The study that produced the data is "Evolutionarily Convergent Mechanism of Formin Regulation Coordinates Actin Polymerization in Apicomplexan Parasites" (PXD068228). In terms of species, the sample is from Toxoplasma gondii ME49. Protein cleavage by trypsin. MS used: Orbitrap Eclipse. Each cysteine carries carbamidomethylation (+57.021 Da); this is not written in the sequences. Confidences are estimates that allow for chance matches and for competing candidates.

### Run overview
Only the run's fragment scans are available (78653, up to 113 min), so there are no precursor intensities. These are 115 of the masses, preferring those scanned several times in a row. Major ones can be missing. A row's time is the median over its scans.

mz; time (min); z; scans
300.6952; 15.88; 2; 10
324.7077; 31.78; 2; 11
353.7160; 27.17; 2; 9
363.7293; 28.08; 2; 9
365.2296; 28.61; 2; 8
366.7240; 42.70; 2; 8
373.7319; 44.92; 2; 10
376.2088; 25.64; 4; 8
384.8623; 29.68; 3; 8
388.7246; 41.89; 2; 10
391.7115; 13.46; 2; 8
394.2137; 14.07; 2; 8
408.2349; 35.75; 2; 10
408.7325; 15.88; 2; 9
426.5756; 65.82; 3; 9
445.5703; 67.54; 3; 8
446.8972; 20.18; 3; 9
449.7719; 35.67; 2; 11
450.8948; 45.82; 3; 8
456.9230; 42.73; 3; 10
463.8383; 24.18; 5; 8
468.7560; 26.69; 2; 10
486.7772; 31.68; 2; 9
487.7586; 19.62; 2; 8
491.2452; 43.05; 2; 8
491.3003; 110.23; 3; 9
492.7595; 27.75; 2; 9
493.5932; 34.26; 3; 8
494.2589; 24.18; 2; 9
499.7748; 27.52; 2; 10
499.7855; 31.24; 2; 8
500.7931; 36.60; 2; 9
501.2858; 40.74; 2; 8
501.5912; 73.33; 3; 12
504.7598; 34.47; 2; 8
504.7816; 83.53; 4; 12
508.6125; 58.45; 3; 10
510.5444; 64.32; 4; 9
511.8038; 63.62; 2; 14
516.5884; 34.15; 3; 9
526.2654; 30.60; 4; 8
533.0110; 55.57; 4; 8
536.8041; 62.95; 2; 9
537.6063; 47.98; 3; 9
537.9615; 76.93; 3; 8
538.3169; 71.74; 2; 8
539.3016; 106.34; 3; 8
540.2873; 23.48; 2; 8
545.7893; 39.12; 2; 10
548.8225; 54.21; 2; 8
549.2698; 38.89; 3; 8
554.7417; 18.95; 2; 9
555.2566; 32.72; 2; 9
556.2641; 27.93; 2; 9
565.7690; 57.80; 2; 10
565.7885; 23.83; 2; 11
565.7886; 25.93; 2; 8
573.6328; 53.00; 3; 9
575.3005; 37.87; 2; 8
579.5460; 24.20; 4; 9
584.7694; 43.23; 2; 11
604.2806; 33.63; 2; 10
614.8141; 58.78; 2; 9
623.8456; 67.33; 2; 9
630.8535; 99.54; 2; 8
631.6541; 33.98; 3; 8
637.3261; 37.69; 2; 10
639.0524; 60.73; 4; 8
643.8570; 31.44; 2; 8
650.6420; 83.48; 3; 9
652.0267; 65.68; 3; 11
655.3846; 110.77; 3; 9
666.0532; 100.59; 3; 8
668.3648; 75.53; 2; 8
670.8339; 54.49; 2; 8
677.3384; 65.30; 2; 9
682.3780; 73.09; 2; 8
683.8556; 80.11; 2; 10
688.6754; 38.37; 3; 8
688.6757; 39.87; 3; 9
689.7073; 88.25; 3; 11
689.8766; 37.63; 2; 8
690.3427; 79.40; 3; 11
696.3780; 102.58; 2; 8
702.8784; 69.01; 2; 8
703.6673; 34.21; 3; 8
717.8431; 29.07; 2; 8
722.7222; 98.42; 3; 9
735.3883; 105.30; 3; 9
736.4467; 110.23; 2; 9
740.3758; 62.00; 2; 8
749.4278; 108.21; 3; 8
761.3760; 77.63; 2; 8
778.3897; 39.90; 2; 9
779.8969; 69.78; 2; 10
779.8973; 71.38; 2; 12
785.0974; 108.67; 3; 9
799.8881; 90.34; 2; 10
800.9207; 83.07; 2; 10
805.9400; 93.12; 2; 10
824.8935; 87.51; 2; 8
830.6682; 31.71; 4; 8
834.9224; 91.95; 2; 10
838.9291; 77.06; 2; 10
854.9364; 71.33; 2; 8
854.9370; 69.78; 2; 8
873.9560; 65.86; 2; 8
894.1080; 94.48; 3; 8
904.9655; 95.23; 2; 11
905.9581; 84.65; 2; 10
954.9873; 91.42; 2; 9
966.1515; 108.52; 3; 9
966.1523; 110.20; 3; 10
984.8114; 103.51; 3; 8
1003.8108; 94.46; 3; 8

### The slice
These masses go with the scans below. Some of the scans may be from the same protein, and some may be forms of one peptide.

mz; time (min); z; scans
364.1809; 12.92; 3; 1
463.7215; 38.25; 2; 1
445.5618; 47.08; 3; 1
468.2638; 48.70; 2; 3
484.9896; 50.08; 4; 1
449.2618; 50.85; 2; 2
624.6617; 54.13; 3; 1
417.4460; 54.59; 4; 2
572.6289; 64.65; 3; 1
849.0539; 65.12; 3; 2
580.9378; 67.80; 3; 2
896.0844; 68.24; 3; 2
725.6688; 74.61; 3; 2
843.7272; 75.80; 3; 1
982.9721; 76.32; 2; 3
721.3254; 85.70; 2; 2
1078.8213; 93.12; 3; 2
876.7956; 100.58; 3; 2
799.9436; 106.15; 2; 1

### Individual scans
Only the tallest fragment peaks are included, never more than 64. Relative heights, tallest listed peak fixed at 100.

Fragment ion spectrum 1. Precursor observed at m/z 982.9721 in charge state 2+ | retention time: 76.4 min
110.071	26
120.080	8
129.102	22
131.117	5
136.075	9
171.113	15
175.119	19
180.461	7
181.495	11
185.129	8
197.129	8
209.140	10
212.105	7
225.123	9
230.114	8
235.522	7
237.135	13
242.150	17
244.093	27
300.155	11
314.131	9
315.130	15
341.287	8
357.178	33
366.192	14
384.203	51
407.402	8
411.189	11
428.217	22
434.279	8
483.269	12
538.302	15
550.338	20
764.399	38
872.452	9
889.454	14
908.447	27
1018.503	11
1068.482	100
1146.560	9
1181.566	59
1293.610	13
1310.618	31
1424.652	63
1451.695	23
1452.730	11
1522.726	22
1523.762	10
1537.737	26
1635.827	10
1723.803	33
Fragment matches:
* 175.119 = y1
* 538.302 = y4
* 764.399 = y6
* 908.447 = y8
* 1068.482 = y9
* 1181.566 = y10
* 1310.618 = y11
* 1424.652 = y12
* 1537.737 = y13
* 1723.803 = y15
* 242.150 = b2
* 357.178 = b3
* 428.217 = b4
* 225.123 = b2-NH3
* 411.189 = b4-NH3
* 185.129 = AL internal
* 244.093 = QD internal
* 300.155 = DAL internal
* 315.130 = QDA internal
* 136.075 = imm. Y
Rank 1: LQDALNEICGSPESIYR 99%

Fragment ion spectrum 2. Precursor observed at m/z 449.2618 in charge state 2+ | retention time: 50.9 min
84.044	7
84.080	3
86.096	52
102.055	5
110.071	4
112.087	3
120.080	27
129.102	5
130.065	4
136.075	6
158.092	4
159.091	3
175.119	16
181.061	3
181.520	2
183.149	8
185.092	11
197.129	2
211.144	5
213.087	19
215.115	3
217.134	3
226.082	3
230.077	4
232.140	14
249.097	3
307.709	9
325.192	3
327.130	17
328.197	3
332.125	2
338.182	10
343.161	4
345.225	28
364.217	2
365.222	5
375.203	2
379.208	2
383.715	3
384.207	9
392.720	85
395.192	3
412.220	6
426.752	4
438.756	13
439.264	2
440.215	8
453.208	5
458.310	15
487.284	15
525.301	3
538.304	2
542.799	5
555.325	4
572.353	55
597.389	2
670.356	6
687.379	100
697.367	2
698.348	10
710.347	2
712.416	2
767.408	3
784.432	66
Fragment matches:
* 175.119 = y1
* 232.140 = y2
* 345.225 = y3
* 458.310 = y4
* 572.353 = y5
* 687.379 = y6
* 784.432 = y7
* 392.720 = y7++
* 211.144 = b2
* 440.215 = b4
* 158.092 = y1-NH3
* 215.115 = y2-NH3
* 328.197 = y3-NH3
* 555.325 = y5-NH3
* 670.356 = y6-NH3
* 767.408 = y7-NH3
* 383.715 = y7-H2O++
* 384.207 = y7-NH3++
* 183.149 = a2
* 412.220 = a4
* 185.092 = PD-CO internal
* 213.087 = PD internal
* 230.077 = DN internal
* 327.130 = PDN internal
* 343.161 = DNI internal
* 86.096 = imm. L/I
* 112.087 = imm. R-NH3
Rank 1: LPDNILGR 99%

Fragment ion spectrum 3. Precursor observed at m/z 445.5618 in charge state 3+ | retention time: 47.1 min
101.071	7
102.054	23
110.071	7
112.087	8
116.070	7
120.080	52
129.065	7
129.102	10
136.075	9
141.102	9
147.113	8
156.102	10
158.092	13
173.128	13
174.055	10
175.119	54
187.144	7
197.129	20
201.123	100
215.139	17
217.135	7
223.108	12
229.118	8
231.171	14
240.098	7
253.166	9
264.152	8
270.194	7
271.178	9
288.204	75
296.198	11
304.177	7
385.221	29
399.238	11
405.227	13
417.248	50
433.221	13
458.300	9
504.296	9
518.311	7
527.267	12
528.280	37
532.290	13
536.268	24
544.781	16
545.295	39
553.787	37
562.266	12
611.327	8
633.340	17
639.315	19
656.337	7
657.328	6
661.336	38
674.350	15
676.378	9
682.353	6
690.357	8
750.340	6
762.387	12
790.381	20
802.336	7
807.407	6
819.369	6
Fragment matches:
* 175.119 = y1
* 288.204 = y2
* 417.248 = y3
* 674.350 = y5
* 553.787 = y8++
* 229.118 = b2
* 385.221 = b3
* 532.290 = b4
* 661.336 = b5
* 790.381 = b6
* 158.092 = y1-NH3
* 270.194 = y2-H2O
* 271.178 = y2-NH3
* 399.238 = y3-H2O
* 528.280 = y4-NH3
* 264.152 = y4-H2O++
* 656.337 = y5-H2O
* 657.328 = y5-NH3
* 544.781 = y8-H2O++
* 201.123 = a2
* 504.296 = a4
* 633.340 = a5
* 304.177 = RF internal
* 433.221 = RFE internal
* 562.266 = RFEE internal
* 101.071 = imm. Q
* 102.054 = imm. E
* 112.087 = imm. R-NH3
* 120.080 = imm. F
Rank 1: DIRFEEQEIR 99%

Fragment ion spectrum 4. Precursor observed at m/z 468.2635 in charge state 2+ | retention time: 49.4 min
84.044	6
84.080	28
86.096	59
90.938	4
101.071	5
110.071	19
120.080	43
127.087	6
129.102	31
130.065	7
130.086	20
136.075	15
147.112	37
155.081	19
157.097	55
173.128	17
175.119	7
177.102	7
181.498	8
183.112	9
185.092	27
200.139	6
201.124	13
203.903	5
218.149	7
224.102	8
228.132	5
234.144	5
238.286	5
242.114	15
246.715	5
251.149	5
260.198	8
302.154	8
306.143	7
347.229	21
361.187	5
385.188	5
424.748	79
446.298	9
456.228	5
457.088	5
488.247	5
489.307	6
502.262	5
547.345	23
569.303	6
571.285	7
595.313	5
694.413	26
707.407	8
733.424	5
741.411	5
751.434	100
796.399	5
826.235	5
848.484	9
Fragment matches:
* 147.112 = y1
* 260.198 = y2
* 347.229 = y3
* 446.298 = y4
* 547.345 = y5
* 694.413 = y6
* 751.434 = y7
* 848.484 = y8
* 424.748 = y8++
* 185.092 = b2
* 242.114 = b3
* 129.102 = y1-H2O
* 130.086 = y1-NH3
* 733.424 = y7-H2O
* 224.102 = b3-H2O
* 571.285 = b6-H2O
* 157.097 = a2
* 127.087 = PG-CO internal
* 155.081 = PG internal
* 173.128 = TV-CO internal
* 183.112 = TV-H2O internal
* 201.124 = TV internal
* 306.143 = GFT internal
* 502.262 = PGFTV internal
* 84.080 = imm. K-NH3
* 86.096 = imm. L/I
* 120.080 = imm. F
Rank 1: SPGFTVSIK 99%

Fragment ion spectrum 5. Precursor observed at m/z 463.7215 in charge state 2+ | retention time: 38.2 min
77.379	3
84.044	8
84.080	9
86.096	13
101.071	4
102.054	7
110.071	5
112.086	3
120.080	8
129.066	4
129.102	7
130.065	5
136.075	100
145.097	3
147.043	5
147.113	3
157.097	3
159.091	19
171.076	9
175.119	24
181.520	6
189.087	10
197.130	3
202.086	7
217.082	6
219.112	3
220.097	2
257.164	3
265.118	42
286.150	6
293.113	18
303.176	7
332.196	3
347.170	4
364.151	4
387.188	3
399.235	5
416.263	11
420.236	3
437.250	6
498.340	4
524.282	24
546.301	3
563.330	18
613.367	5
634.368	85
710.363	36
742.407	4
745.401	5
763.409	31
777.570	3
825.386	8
Fragment matches:
* 175.119 = y1
* 437.250 = y3
* 524.282 = y4
* 710.363 = y5
* 825.386 = y6
* 217.082 = b2
* 257.164 = y2-NH3
* 347.170 = y5-NH3++
* 189.087 = a2
* 112.086 = imm. R-NH3
* 136.075 = imm. Y
* 159.091 = imm. W
Rank 1: TDWSYVR 99%

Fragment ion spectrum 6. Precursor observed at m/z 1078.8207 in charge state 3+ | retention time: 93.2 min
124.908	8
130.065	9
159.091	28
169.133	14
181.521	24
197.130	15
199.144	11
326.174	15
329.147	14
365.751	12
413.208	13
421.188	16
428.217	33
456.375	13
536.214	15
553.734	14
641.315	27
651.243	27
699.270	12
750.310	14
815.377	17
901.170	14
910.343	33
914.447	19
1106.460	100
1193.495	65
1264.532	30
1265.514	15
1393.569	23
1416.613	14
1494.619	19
Fragment matches:
* 421.188 = y3
* 536.214 = y4
* 651.243 = y5
* 750.310 = y6
* 910.343 = y7
* 1106.460 = y9
* 553.734 = y9++
* 1193.495 = y10
* 1264.532 = y11
* 1393.569 = y12
* 1494.619 = y13
* 199.144 = b2
* 428.217 = b4
* 815.377 = b8
* 914.447 = b9
* 169.133 = VP-CO internal
* 197.130 = VP internal
* 326.174 = PVE internal
* 329.147 = VND internal
* 641.315 = PVESID internal
* 159.091 = imm. W
Rank 1: VVNDVAGCVPVESIDWTEASPVCVDDCNK 99%

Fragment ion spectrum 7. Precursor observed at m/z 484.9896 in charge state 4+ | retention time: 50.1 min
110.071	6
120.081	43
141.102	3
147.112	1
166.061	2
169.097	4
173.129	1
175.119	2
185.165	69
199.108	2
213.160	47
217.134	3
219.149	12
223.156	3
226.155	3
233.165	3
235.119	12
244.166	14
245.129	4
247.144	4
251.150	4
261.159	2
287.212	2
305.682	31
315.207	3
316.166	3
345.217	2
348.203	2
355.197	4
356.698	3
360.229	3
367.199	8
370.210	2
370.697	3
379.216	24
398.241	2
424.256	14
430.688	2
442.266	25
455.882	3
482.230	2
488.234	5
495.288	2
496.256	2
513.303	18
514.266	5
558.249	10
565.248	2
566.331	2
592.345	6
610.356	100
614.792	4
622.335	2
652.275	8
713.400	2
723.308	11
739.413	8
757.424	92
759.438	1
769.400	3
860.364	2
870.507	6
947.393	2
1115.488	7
Fragment matches:
* 175.119 = y1
* 652.275 = y5
* 723.308 = y6
* 860.364 = y7
* 430.688 = y7++
* 947.393 = y8
* 1115.488 = y10
* 558.249 = y10++
* 614.792 = y11++
* 455.882 = y12+++
* 488.234 = y13+++
* 247.144 = b2
* 360.229 = b3
* 219.149 = a2
* 110.071 = imm. H
* 120.081 = imm. F
Rank 1: FVLDPHLPASHASTCER 99%

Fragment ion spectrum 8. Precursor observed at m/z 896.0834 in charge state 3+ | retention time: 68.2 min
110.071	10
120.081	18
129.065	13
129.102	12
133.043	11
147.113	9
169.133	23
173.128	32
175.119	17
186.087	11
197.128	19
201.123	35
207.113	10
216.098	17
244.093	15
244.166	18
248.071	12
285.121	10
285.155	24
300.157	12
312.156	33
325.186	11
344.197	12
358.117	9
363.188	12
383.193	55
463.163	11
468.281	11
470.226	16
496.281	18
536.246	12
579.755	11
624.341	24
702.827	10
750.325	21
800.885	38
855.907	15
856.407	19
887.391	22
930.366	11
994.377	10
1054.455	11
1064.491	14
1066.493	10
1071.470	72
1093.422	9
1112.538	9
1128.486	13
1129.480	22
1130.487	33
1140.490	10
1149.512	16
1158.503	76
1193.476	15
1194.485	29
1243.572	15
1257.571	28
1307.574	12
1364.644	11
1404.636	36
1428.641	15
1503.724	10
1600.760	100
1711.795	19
Fragment matches:
* 147.113 = y1
* 363.188 = y3
* 750.325 = y7
* 887.391 = y8
* 1071.470 = y10
* 536.246 = y10++
* 1158.503 = y11
* 579.755 = y11++
* 1257.571 = y12
* 1404.636 = y13
* 702.827 = y13++
* 1503.724 = y14
* 1600.760 = y15
* 800.885 = y15++
* 1112.538 = y21++
* 129.065 = b2
* 216.098 = b3
* 463.163 = b5
* 129.102 = y1-H2O
* 1054.455 = y10-NH3
* 1140.490 = y11-H2O
* 1711.795 = y16-NH3
* 855.907 = y16-H2O++
* 856.407 = y16-NH3++
* 358.117 = b4-H2O
* 169.133 = PV-CO internal
* 197.128 = PV internal
* 244.093 = NE internal
* 248.071 = SC internal
* 300.157 = DAI internal
* 312.156 = PVD internal
* 325.186 = QPV internal
* 344.197 = PVF internal
* 383.193 = PVDA internal
* 110.071 = imm. H
* 120.081 = imm. F
* 133.043 = imm. C(cam)
Rank 1: GASCSPVDAIQPVFVSPSHSGNESEK 99%

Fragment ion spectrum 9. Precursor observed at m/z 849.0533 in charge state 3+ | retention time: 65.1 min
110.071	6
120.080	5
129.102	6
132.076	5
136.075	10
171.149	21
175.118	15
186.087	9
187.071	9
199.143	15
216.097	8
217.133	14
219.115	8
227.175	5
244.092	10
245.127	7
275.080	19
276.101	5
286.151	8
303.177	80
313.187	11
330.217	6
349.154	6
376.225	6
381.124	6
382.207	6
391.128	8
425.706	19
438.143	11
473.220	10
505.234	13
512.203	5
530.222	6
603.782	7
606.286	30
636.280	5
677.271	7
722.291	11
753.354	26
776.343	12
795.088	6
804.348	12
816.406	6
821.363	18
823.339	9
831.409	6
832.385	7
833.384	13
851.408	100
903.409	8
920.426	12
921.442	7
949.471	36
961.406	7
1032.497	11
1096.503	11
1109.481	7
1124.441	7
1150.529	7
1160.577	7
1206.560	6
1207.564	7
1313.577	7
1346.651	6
Fragment matches:
* 175.118 = y1
* 303.177 = y2
* 505.234 = y4
* 606.286 = y5
* 753.354 = y6
* 425.706 = y7++
* 949.471 = y8
* 1096.503 = y9
* 199.143 = b2
* 313.187 = b3
* 473.220 = b4
* 636.280 = b5
* 821.363 = b7
* 920.426 = b8
* 1206.560 = b11
* 286.151 = y2-NH3
* 832.385 = y7-H2O
* 833.384 = y7-NH3
* 1160.577 = y10-CH4SO
* 603.782 = y10-H2O++
* 804.348 = b7-NH3
* 903.409 = b8-NH3
* 171.149 = a2
* 186.087 = GQ internal
* 187.071 = AD internal
* 216.097 = TN internal
* 217.133 = PF-CO internal
* 244.092 = DQ internal
* 245.127 = PF internal
* 275.080 = NC internal
* 276.101 = QM(+15.99) internal
* 381.124 = CYG internal
* 391.128 = DQM(+15.99) internal
* 438.143 = NCY internal
* 120.080 = imm. F
* 136.075 = imm. Y
* 1207.564 = b11 isotope
Rank 1: VVNCYGQVTNADQM(+15.99)VPFTSDQR 99%

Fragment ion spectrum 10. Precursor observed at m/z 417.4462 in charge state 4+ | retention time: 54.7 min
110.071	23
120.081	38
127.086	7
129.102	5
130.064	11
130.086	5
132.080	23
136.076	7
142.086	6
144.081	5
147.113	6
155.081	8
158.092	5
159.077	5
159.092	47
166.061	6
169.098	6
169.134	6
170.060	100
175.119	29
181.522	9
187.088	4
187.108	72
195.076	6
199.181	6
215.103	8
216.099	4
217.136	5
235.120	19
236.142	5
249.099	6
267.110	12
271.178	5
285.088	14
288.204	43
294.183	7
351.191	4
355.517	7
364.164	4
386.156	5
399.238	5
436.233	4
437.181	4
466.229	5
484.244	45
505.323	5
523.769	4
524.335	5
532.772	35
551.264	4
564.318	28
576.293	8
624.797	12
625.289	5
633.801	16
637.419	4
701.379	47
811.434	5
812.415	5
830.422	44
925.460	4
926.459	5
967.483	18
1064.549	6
Fragment matches:
* 175.119 = y1
* 288.204 = y2
* 564.318 = y4
* 701.379 = y5
* 351.191 = y5++
* 830.422 = y6
* 967.483 = y7
* 484.244 = y7++
* 532.772 = y8++
* 355.517 = y8+++
* 576.293 = y9++
* 633.801 = y10++
* 158.092 = y1-NH3
* 271.178 = y2-NH3
* 399.238 = y3-H2O
* 812.415 = y6-H2O
* 523.769 = y8-H2O++
* 624.797 = y10-H2O++
* 625.289 = y10-NH3++
* 187.108 = DV-CO internal
* 215.103 = DV internal
* 235.120 = PH internal
* 249.099 = HE-H2O internal
* 267.110 = HE internal
* 364.164 = PHE internal
* 437.181 = DSPH internal
* 110.071 = imm. H
* 120.081 = imm. F
* 159.092 = imm. W
Rank 1: WDVDSPHEHFELR 99%

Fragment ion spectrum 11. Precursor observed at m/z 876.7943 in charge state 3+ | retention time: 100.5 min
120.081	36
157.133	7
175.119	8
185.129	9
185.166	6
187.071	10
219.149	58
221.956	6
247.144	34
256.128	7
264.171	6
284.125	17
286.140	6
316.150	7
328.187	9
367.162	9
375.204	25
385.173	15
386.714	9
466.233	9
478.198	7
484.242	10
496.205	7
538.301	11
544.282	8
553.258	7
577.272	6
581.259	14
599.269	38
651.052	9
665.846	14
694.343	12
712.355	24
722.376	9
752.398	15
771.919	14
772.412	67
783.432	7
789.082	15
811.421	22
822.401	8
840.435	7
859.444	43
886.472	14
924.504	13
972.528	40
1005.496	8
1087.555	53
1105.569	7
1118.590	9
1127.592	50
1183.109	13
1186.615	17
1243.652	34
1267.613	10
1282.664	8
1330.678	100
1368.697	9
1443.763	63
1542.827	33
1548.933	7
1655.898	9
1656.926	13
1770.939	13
Fragment matches:
* 175.119 = y1
* 538.301 = y4
* 772.412 = y6
* 386.714 = y6++
* 859.444 = y7
* 972.528 = y8
* 1087.555 = y9
* 544.282 = y9++
* 1186.615 = y10
* 1243.652 = y11
* 1330.678 = y12
* 665.846 = y12++
* 1443.763 = y13
* 722.376 = y13++
* 1542.827 = y14
* 771.919 = y14++
* 1655.898 = y15
* 1770.939 = y16
* 247.144 = b2
* 375.204 = b3
* 1183.109 = y22-NH3++
* 840.435 = b8-H2O
* 1368.697 = b13-NH3
* 219.149 = a2
* 187.071 = GE internal
* 284.125 = PGE internal
* 316.150 = TVD internal
* 328.187 = VDI internal
* 385.173 = PGET internal
* 484.242 = PGETV internal
* 599.269 = PGETVD internal
* 120.081 = imm. F
Rank 1: FVQPGETVDIVISGVDLSPHYSLR 99%

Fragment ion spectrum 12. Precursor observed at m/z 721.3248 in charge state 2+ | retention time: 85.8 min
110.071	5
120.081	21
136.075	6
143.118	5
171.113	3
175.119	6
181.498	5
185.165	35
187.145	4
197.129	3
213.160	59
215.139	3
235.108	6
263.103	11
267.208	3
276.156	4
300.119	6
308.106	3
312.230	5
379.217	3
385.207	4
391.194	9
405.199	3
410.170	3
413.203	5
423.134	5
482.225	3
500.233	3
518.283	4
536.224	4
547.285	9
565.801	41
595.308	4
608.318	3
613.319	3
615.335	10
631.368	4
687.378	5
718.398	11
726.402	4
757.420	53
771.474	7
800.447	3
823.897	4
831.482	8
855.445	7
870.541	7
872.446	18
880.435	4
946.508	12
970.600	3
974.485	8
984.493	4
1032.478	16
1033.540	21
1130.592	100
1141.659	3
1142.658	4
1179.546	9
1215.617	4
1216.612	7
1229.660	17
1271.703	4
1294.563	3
Fragment matches:
* 175.119 = y1
* 391.194 = y3
* 547.285 = y5
* 757.420 = y7
* 379.217 = y7++
* 872.446 = y8
* 1032.478 = y9
* 1179.546 = y10
* 1294.563 = y11
* 263.103 = b2
* 410.170 = b3
* 235.108 = a2
* 423.134 = DFC internal
* 120.081 = imm. F
Rank 1: FDFCDPLGVSER 99%
Probable co-eluting peptide: LVVPSDISLLEEK (2+), giving b2 213.160, y2 276.156, b3 312.230, y3 405.199, y4 518.283, y5 631.368, y6 718.398, y7 831.482, y8 946.508, y9 1033.540, y10 1130.592, y11 1229.660

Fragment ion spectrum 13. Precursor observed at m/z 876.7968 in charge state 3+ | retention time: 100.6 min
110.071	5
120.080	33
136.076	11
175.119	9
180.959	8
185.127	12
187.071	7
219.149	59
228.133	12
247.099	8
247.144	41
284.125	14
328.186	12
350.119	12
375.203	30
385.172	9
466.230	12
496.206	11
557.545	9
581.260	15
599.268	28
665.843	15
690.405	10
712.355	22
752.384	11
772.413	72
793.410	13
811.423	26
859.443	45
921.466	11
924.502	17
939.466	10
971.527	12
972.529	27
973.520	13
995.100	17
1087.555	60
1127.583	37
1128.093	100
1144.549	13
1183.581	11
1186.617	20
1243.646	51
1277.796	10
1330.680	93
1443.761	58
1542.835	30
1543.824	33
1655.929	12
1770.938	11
Same precursor as scan 11 and at about the same time. The peaks in common include that scan's y10, y11, y12, y12++, y13, y14, y15 and y16.
Fragment matches:
* 175.119 = y1
* 772.413 = y6
* 859.443 = y7
* 972.529 = y8
* 1087.555 = y9
* 1186.617 = y10
* 1243.646 = y11
* 1330.680 = y12
* 665.843 = y12++
* 1443.761 = y13
* 1542.835 = y14
* 1655.929 = y15
* 1770.938 = y16
* 247.144 = b2
* 375.203 = b3
* 1127.583 = b21++
* 219.149 = a2
* 187.071 = GE internal
* 228.133 = VQ internal
* 284.125 = PGE internal
* 328.186 = VDI internal
* 385.172 = PGET internal
* 599.268 = PGETVD internal
* 110.071 = imm. H
* 120.080 = imm. F
* 136.076 = imm. Y
Rank 1: FVQPGETVDIVISGVDLSPHYSLR 99%

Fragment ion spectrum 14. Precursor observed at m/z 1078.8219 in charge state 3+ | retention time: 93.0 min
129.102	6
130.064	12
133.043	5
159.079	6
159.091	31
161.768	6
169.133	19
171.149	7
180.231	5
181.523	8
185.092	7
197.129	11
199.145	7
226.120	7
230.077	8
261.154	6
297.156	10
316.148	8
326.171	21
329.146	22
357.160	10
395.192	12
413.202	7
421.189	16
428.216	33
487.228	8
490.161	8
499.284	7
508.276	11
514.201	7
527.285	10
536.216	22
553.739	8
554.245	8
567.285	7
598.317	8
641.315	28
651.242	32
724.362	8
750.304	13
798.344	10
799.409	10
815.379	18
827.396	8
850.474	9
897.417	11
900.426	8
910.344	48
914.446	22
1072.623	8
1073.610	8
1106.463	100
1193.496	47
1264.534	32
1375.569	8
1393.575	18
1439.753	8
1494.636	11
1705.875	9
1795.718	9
Same precursor as scan 6 and at about the same time. Recurring here: that scan's y6, y7, y9, y9++, y10, y11, y12 and y13.
Fragment matches:
* 261.154 = y2
* 421.189 = y3
* 536.216 = y4
* 651.242 = y5
* 750.304 = y6
* 910.344 = y7
* 1106.463 = y9
* 553.739 = y9++
* 1193.496 = y10
* 1264.534 = y11
* 1393.575 = y12
* 1494.636 = y13
* 1795.718 = y15
* 199.145 = b2
* 428.216 = b4
* 527.285 = b5
* 598.317 = b6
* 815.379 = b8
* 914.446 = b9
* 129.102 = y1-H2O
* 1375.569 = y12-H2O
* 798.344 = b8-NH3
* 897.417 = b9-NH3
* 171.149 = a2
* 159.079 = AS internal
* 169.133 = VP-CO internal
* 185.092 = SP internal
* 197.129 = VP internal
* 230.077 = ND internal
* 326.171 = PVE internal
* 329.146 = VND internal
* 357.160 = CVP internal
* 413.202 = PVES internal
* 490.161 = CVDD internal
* 641.315 = PVESID internal
* 133.043 = imm. C(cam)
* 159.091 = imm. W
* 554.245 = y9++ isotope
Rank 1: VVNDVAGCVPVESIDWTEASPVCVDDCNK 99%

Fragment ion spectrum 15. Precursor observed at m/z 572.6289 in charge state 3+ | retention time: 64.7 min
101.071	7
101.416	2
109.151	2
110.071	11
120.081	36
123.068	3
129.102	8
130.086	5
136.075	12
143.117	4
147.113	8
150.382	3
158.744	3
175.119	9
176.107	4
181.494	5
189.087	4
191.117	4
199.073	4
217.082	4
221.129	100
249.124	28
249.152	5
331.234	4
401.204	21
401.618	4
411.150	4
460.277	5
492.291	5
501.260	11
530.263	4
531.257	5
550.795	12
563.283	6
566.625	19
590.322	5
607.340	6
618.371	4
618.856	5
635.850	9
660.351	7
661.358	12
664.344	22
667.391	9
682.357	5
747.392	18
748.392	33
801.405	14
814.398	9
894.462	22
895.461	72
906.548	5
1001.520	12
Fragment matches:
* 175.119 = y1
* 492.291 = y4
* 664.344 = y6
* 801.405 = y7
* 401.204 = y7++
* 1001.520 = y9
* 501.260 = y9++
* 550.795 = y10++
* 607.340 = y11++
* 635.850 = y12++
* 101.071 = a1
* 566.625 = precursor-H2O+++
* 110.071 = imm. H
* 120.081 = imm. F
Rank 1: QTDTGLVSLHGDVAFR 99%
Probable co-eluting peptide: TFFSAEELAK (2+), giving y1 147.113, b2 249.124, y3 331.234, y4 460.277, y7 747.392, y8 894.462

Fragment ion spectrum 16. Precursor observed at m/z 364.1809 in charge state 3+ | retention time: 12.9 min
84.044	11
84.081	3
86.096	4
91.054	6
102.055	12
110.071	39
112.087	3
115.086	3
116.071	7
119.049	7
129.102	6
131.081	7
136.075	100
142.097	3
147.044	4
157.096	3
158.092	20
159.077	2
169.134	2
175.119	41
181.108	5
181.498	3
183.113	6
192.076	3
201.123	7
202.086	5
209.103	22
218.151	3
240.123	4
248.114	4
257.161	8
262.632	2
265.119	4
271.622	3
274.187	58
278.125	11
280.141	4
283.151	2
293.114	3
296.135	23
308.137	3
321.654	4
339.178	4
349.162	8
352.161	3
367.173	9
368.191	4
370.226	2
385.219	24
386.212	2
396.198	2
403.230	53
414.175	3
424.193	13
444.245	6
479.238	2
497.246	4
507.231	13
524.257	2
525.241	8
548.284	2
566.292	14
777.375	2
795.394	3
Fragment matches: -
Rank 1: no confident match

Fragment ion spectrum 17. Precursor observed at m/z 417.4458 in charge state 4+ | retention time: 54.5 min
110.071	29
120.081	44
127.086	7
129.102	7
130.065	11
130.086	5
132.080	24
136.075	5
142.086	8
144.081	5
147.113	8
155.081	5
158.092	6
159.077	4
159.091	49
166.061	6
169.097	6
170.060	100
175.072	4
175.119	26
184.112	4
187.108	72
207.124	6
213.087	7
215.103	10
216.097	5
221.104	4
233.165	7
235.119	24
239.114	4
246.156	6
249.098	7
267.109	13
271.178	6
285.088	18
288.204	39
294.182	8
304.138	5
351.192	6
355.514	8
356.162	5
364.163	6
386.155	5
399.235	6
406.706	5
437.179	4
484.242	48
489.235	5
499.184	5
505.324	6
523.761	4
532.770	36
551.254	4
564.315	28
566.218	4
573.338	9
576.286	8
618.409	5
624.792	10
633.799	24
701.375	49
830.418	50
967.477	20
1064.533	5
Same precursor as scan 10 and at about the same time. Shared peaks include scan 10's y5++, y6, y7, y7++, y8++, y8+++, y9++ and y10++.
Fragment matches:
* 175.119 = y1
* 288.204 = y2
* 564.315 = y4
* 701.375 = y5
* 351.192 = y5++
* 830.418 = y6
* 967.477 = y7
* 484.242 = y7++
* 1064.533 = y8
* 532.770 = y8++
* 355.514 = y8+++
* 576.286 = y9++
* 633.799 = y10++
* 158.092 = y1-NH3
* 271.178 = y2-NH3
* 399.235 = y3-H2O
* 406.706 = y6-H2O++
* 523.761 = y8-H2O++
* 624.792 = y10-H2O++
* 187.108 = DV-CO internal
* 207.124 = PH-CO internal
* 215.103 = DV internal
* 235.119 = PH internal
* 239.114 = HE-CO internal
* 249.098 = HE-H2O internal
* 267.109 = HE internal
* 364.163 = PHE internal
* 437.179 = DSPH internal
* 110.071 = imm. H
* 120.081 = imm. F
* 159.091 = imm. W
Rank 1: WDVDSPHEHFELR 99%

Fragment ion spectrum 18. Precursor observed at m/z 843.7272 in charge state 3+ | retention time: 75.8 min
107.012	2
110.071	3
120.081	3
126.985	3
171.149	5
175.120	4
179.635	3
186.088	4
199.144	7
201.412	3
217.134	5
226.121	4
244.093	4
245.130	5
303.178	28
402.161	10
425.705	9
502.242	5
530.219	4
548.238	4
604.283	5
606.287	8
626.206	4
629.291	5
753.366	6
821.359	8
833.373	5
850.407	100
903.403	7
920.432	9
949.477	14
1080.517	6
Compared with scan 9, this peptide measures about 15.98 Da lighter. Shared peaks include that scan's b2, b7, b8, y1, y2, y5, y7++ and y8. Shifted by that mass: that scan's y9 to 1080.517.
Fragment matches:
* 175.120 = y1
* 303.178 = y2
* 606.287 = y5
* 850.407 = y7
* 425.705 = y7++
* 949.477 = y8
* 1080.517 = y9
* 199.144 = b2
* 821.359 = b7
* 920.432 = b8
* 833.373 = y7-NH3
* 903.403 = b8-NH3
* 171.149 = a2
* 186.088 = GQ internal
* 217.134 = PF-CO internal
* 244.093 = DQ internal
* 245.130 = PF internal
* 402.161 = TNAD internal
* 548.238 = PFTSD internal
* 120.081 = imm. F
Rank 1: VVNCYGQVTNADQMVPFTSDQR 90%

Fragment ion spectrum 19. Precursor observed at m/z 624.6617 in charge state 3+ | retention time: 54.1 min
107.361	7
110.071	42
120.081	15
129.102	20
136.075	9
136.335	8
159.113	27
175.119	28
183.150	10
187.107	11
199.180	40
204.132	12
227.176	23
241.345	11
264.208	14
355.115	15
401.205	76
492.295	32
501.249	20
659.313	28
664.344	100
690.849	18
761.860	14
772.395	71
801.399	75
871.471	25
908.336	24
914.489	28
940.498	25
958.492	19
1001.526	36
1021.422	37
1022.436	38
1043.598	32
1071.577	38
Against scan 15, the neutral mass is about 156.10 Da heavier. Shared peaks include that scan's y1, y4, y6, y7, y7++ and y9.
Fragment matches:
* 175.119 = y1
* 492.295 = y4
* 664.344 = y6
* 801.399 = y7
* 401.205 = y7++
* 914.489 = y8
* 1001.526 = y9
* 501.249 = b4
* 659.313 = b6
* 772.395 = b7
* 871.471 = b8
* 958.492 = b9
* 1071.577 = b10
* 690.849 = b13++
* 940.498 = b9-H2O
* 159.113 = VS-CO internal
* 187.107 = VS internal
* 110.071 = imm. H
* 120.081 = imm. F
Rank 1: RQTDTGLVSLHGDVAFR 99%

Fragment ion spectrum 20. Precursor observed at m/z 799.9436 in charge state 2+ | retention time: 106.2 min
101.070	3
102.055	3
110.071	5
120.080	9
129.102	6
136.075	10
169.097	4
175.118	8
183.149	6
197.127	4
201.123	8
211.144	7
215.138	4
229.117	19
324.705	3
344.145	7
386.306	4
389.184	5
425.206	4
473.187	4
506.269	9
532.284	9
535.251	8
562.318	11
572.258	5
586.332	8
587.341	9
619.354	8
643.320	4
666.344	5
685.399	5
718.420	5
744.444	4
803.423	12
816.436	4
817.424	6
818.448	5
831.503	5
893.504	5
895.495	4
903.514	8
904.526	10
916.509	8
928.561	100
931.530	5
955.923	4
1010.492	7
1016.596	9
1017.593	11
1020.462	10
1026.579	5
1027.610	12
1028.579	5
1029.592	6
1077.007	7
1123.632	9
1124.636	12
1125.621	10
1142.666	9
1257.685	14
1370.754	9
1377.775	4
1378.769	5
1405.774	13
Fragment matches:
* 175.118 = y1
* 506.269 = y4
* 619.354 = y5
* 718.420 = y6
* 831.503 = y7
* 928.561 = y8
* 1027.610 = y9
* 1142.666 = y10
* 1257.685 = y11
* 1370.754 = y12
* 229.117 = b2
* 572.258 = b5
* 1124.636 = y10-H2O
* 1125.621 = y10-NH3
* 201.123 = a2
* 183.149 = PL-CO internal
* 197.127 = VP internal
* 211.144 = PL internal
* 344.145 = IDD internal
* 473.187 = EIDD internal
* 102.055 = imm. E
* 120.080 = imm. F
Rank 1: VEIDDVPLVLSPFR 99%

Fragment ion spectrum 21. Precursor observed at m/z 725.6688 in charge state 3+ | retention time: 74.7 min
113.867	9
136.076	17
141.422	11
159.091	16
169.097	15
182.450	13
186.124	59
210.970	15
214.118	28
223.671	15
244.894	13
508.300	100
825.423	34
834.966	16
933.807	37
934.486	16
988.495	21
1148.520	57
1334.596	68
Fragment matches:
* 508.300 = y4
* 825.423 = y7
* 988.495 = y8
* 1148.520 = y9
* 1334.596 = y10
* 214.118 = b2
* 186.124 = a2
* 136.076 = imm. Y
* 159.091 = imm. W
Rank 1: NVNAEAEIWCYTTDPHVR 90%

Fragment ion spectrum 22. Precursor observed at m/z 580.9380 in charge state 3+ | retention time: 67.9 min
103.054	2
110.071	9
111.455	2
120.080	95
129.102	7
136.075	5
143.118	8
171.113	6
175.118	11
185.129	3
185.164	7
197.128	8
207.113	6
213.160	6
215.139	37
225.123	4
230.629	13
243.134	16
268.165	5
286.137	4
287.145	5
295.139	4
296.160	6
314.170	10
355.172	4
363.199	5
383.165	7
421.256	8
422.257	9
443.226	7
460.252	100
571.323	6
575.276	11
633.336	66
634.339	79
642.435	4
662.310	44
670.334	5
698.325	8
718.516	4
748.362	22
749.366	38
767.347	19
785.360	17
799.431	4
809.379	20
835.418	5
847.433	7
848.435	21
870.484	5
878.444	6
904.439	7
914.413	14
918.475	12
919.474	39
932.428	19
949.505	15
Fragment matches:
* 175.118 = y1
* 363.199 = y3
* 460.252 = y4
* 230.629 = y4++
* 575.276 = y5
* 662.310 = y6
* 809.379 = y7
* 748.362 = y13++
* 383.165 = b4
* 698.325 = b7
* 785.360 = b8
* 932.428 = b9
* 443.226 = y4-NH3
* 767.347 = b8-H2O
* 914.413 = b9-H2O
* 355.172 = a4
* 670.334 = a7
* 286.137 = PTS internal
* 110.071 = imm. H
* 120.080 = imm. F
Rank 1: GTSHPAFSFFSDPTSR 99%
Probable co-eluting peptide: ELAVDPDFVR (2+), giving b2 243.134, b3 314.170, y3 421.256, y5 633.336, y7 847.433

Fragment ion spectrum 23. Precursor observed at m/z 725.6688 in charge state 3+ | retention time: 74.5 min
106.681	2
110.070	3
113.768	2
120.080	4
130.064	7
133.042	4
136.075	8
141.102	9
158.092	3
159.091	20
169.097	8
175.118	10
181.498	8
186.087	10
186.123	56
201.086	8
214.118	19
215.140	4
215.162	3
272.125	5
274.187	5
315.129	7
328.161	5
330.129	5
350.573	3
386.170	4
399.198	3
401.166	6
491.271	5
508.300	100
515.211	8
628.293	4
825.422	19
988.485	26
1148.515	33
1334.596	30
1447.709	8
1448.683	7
The same precursor as scan 21 and at about the same time. Recurring here: that scan's b2, y4, y7, y8, y9 and y10.
Fragment matches:
* 175.118 = y1
* 274.187 = y2
* 508.300 = y4
* 825.422 = y7
* 988.485 = y8
* 1148.515 = y9
* 1334.596 = y10
* 214.118 = b2
* 328.161 = b3
* 399.198 = b4
* 158.092 = y1-NH3
* 491.271 = y4-NH3
* 186.123 = a2
* 186.087 = NA internal
* 201.086 = AE internal
* 272.125 = AEA internal
* 315.129 = NAE internal
* 330.129 = EAE internal
* 401.166 = AEAE internal
* 110.070 = imm. H
* 133.042 = imm. C(cam)
* 136.075 = imm. Y
* 159.091 = imm. W
Rank 1: NVNAEAEIWCYTTDPHVR 99%

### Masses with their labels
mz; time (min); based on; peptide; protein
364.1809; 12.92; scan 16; not assigned; -
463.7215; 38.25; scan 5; TDWSYVR; TGRH88_069420
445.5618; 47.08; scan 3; DIRFEEQEIR; TGRH88_069420
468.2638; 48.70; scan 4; SPGFTVSIK; TGRH88_069420
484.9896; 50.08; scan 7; FVLDPHLPASHASTCER; TGRH88_069420
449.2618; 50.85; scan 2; LPDNILGR; TGRH88_069420
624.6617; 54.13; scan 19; RQTDTGLVSLHGDVAFR; TGRH88_069420
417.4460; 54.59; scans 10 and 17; WDVDSPHEHFELR; TGRH88_069420
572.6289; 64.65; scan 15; QTDTGLVSLHGDVAFR; TGRH88_069420
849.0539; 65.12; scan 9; VVNCYGQVTNADQM(+15.99)VPFTSDQR; TGRH88_069420
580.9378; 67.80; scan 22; GTSHPAFSFFSDPTSR; TGRH88_069420
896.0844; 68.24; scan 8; GASCSPVDAIQPVFVSPSHSGNESEK; TGRH88_069420
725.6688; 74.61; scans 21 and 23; NVNAEAEIWCYTTDPHVR; TGRH88_069420
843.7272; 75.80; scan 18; VVNCYGQVTNADQMVPFTSDQR; TGRH88_069420
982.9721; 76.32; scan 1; LQDALNEICGSPESIYR; TGRH88_069420
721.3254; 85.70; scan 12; FDFCDPLGVSER; TGRH88_069420
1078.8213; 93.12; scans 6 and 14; VVNDVAGCVPVESIDWTEASPVCVDDCNK; TGRH88_069420
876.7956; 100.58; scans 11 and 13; FVQPGETVDIVISGVDLSPHYSLR; TGRH88_069420
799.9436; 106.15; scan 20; VEIDDVPLVLSPFR; Uncharacterized protein (S8F991)

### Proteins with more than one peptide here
- Scans 1, 2, 3, 4, 5, 6, 7, 8, 9, 10, 11, 12, 13, 14, 15, 17, 18, 19, 21, 22 and 23: 16 peptides of Cysteine repeat modular protein A (TGRH88_069420, A0A7J6K144). These scans cover residues 196-205, 247-305, 335-360, 420-426, 477-484, 496-563, 602-614 and 622-675 of its 3133 residues.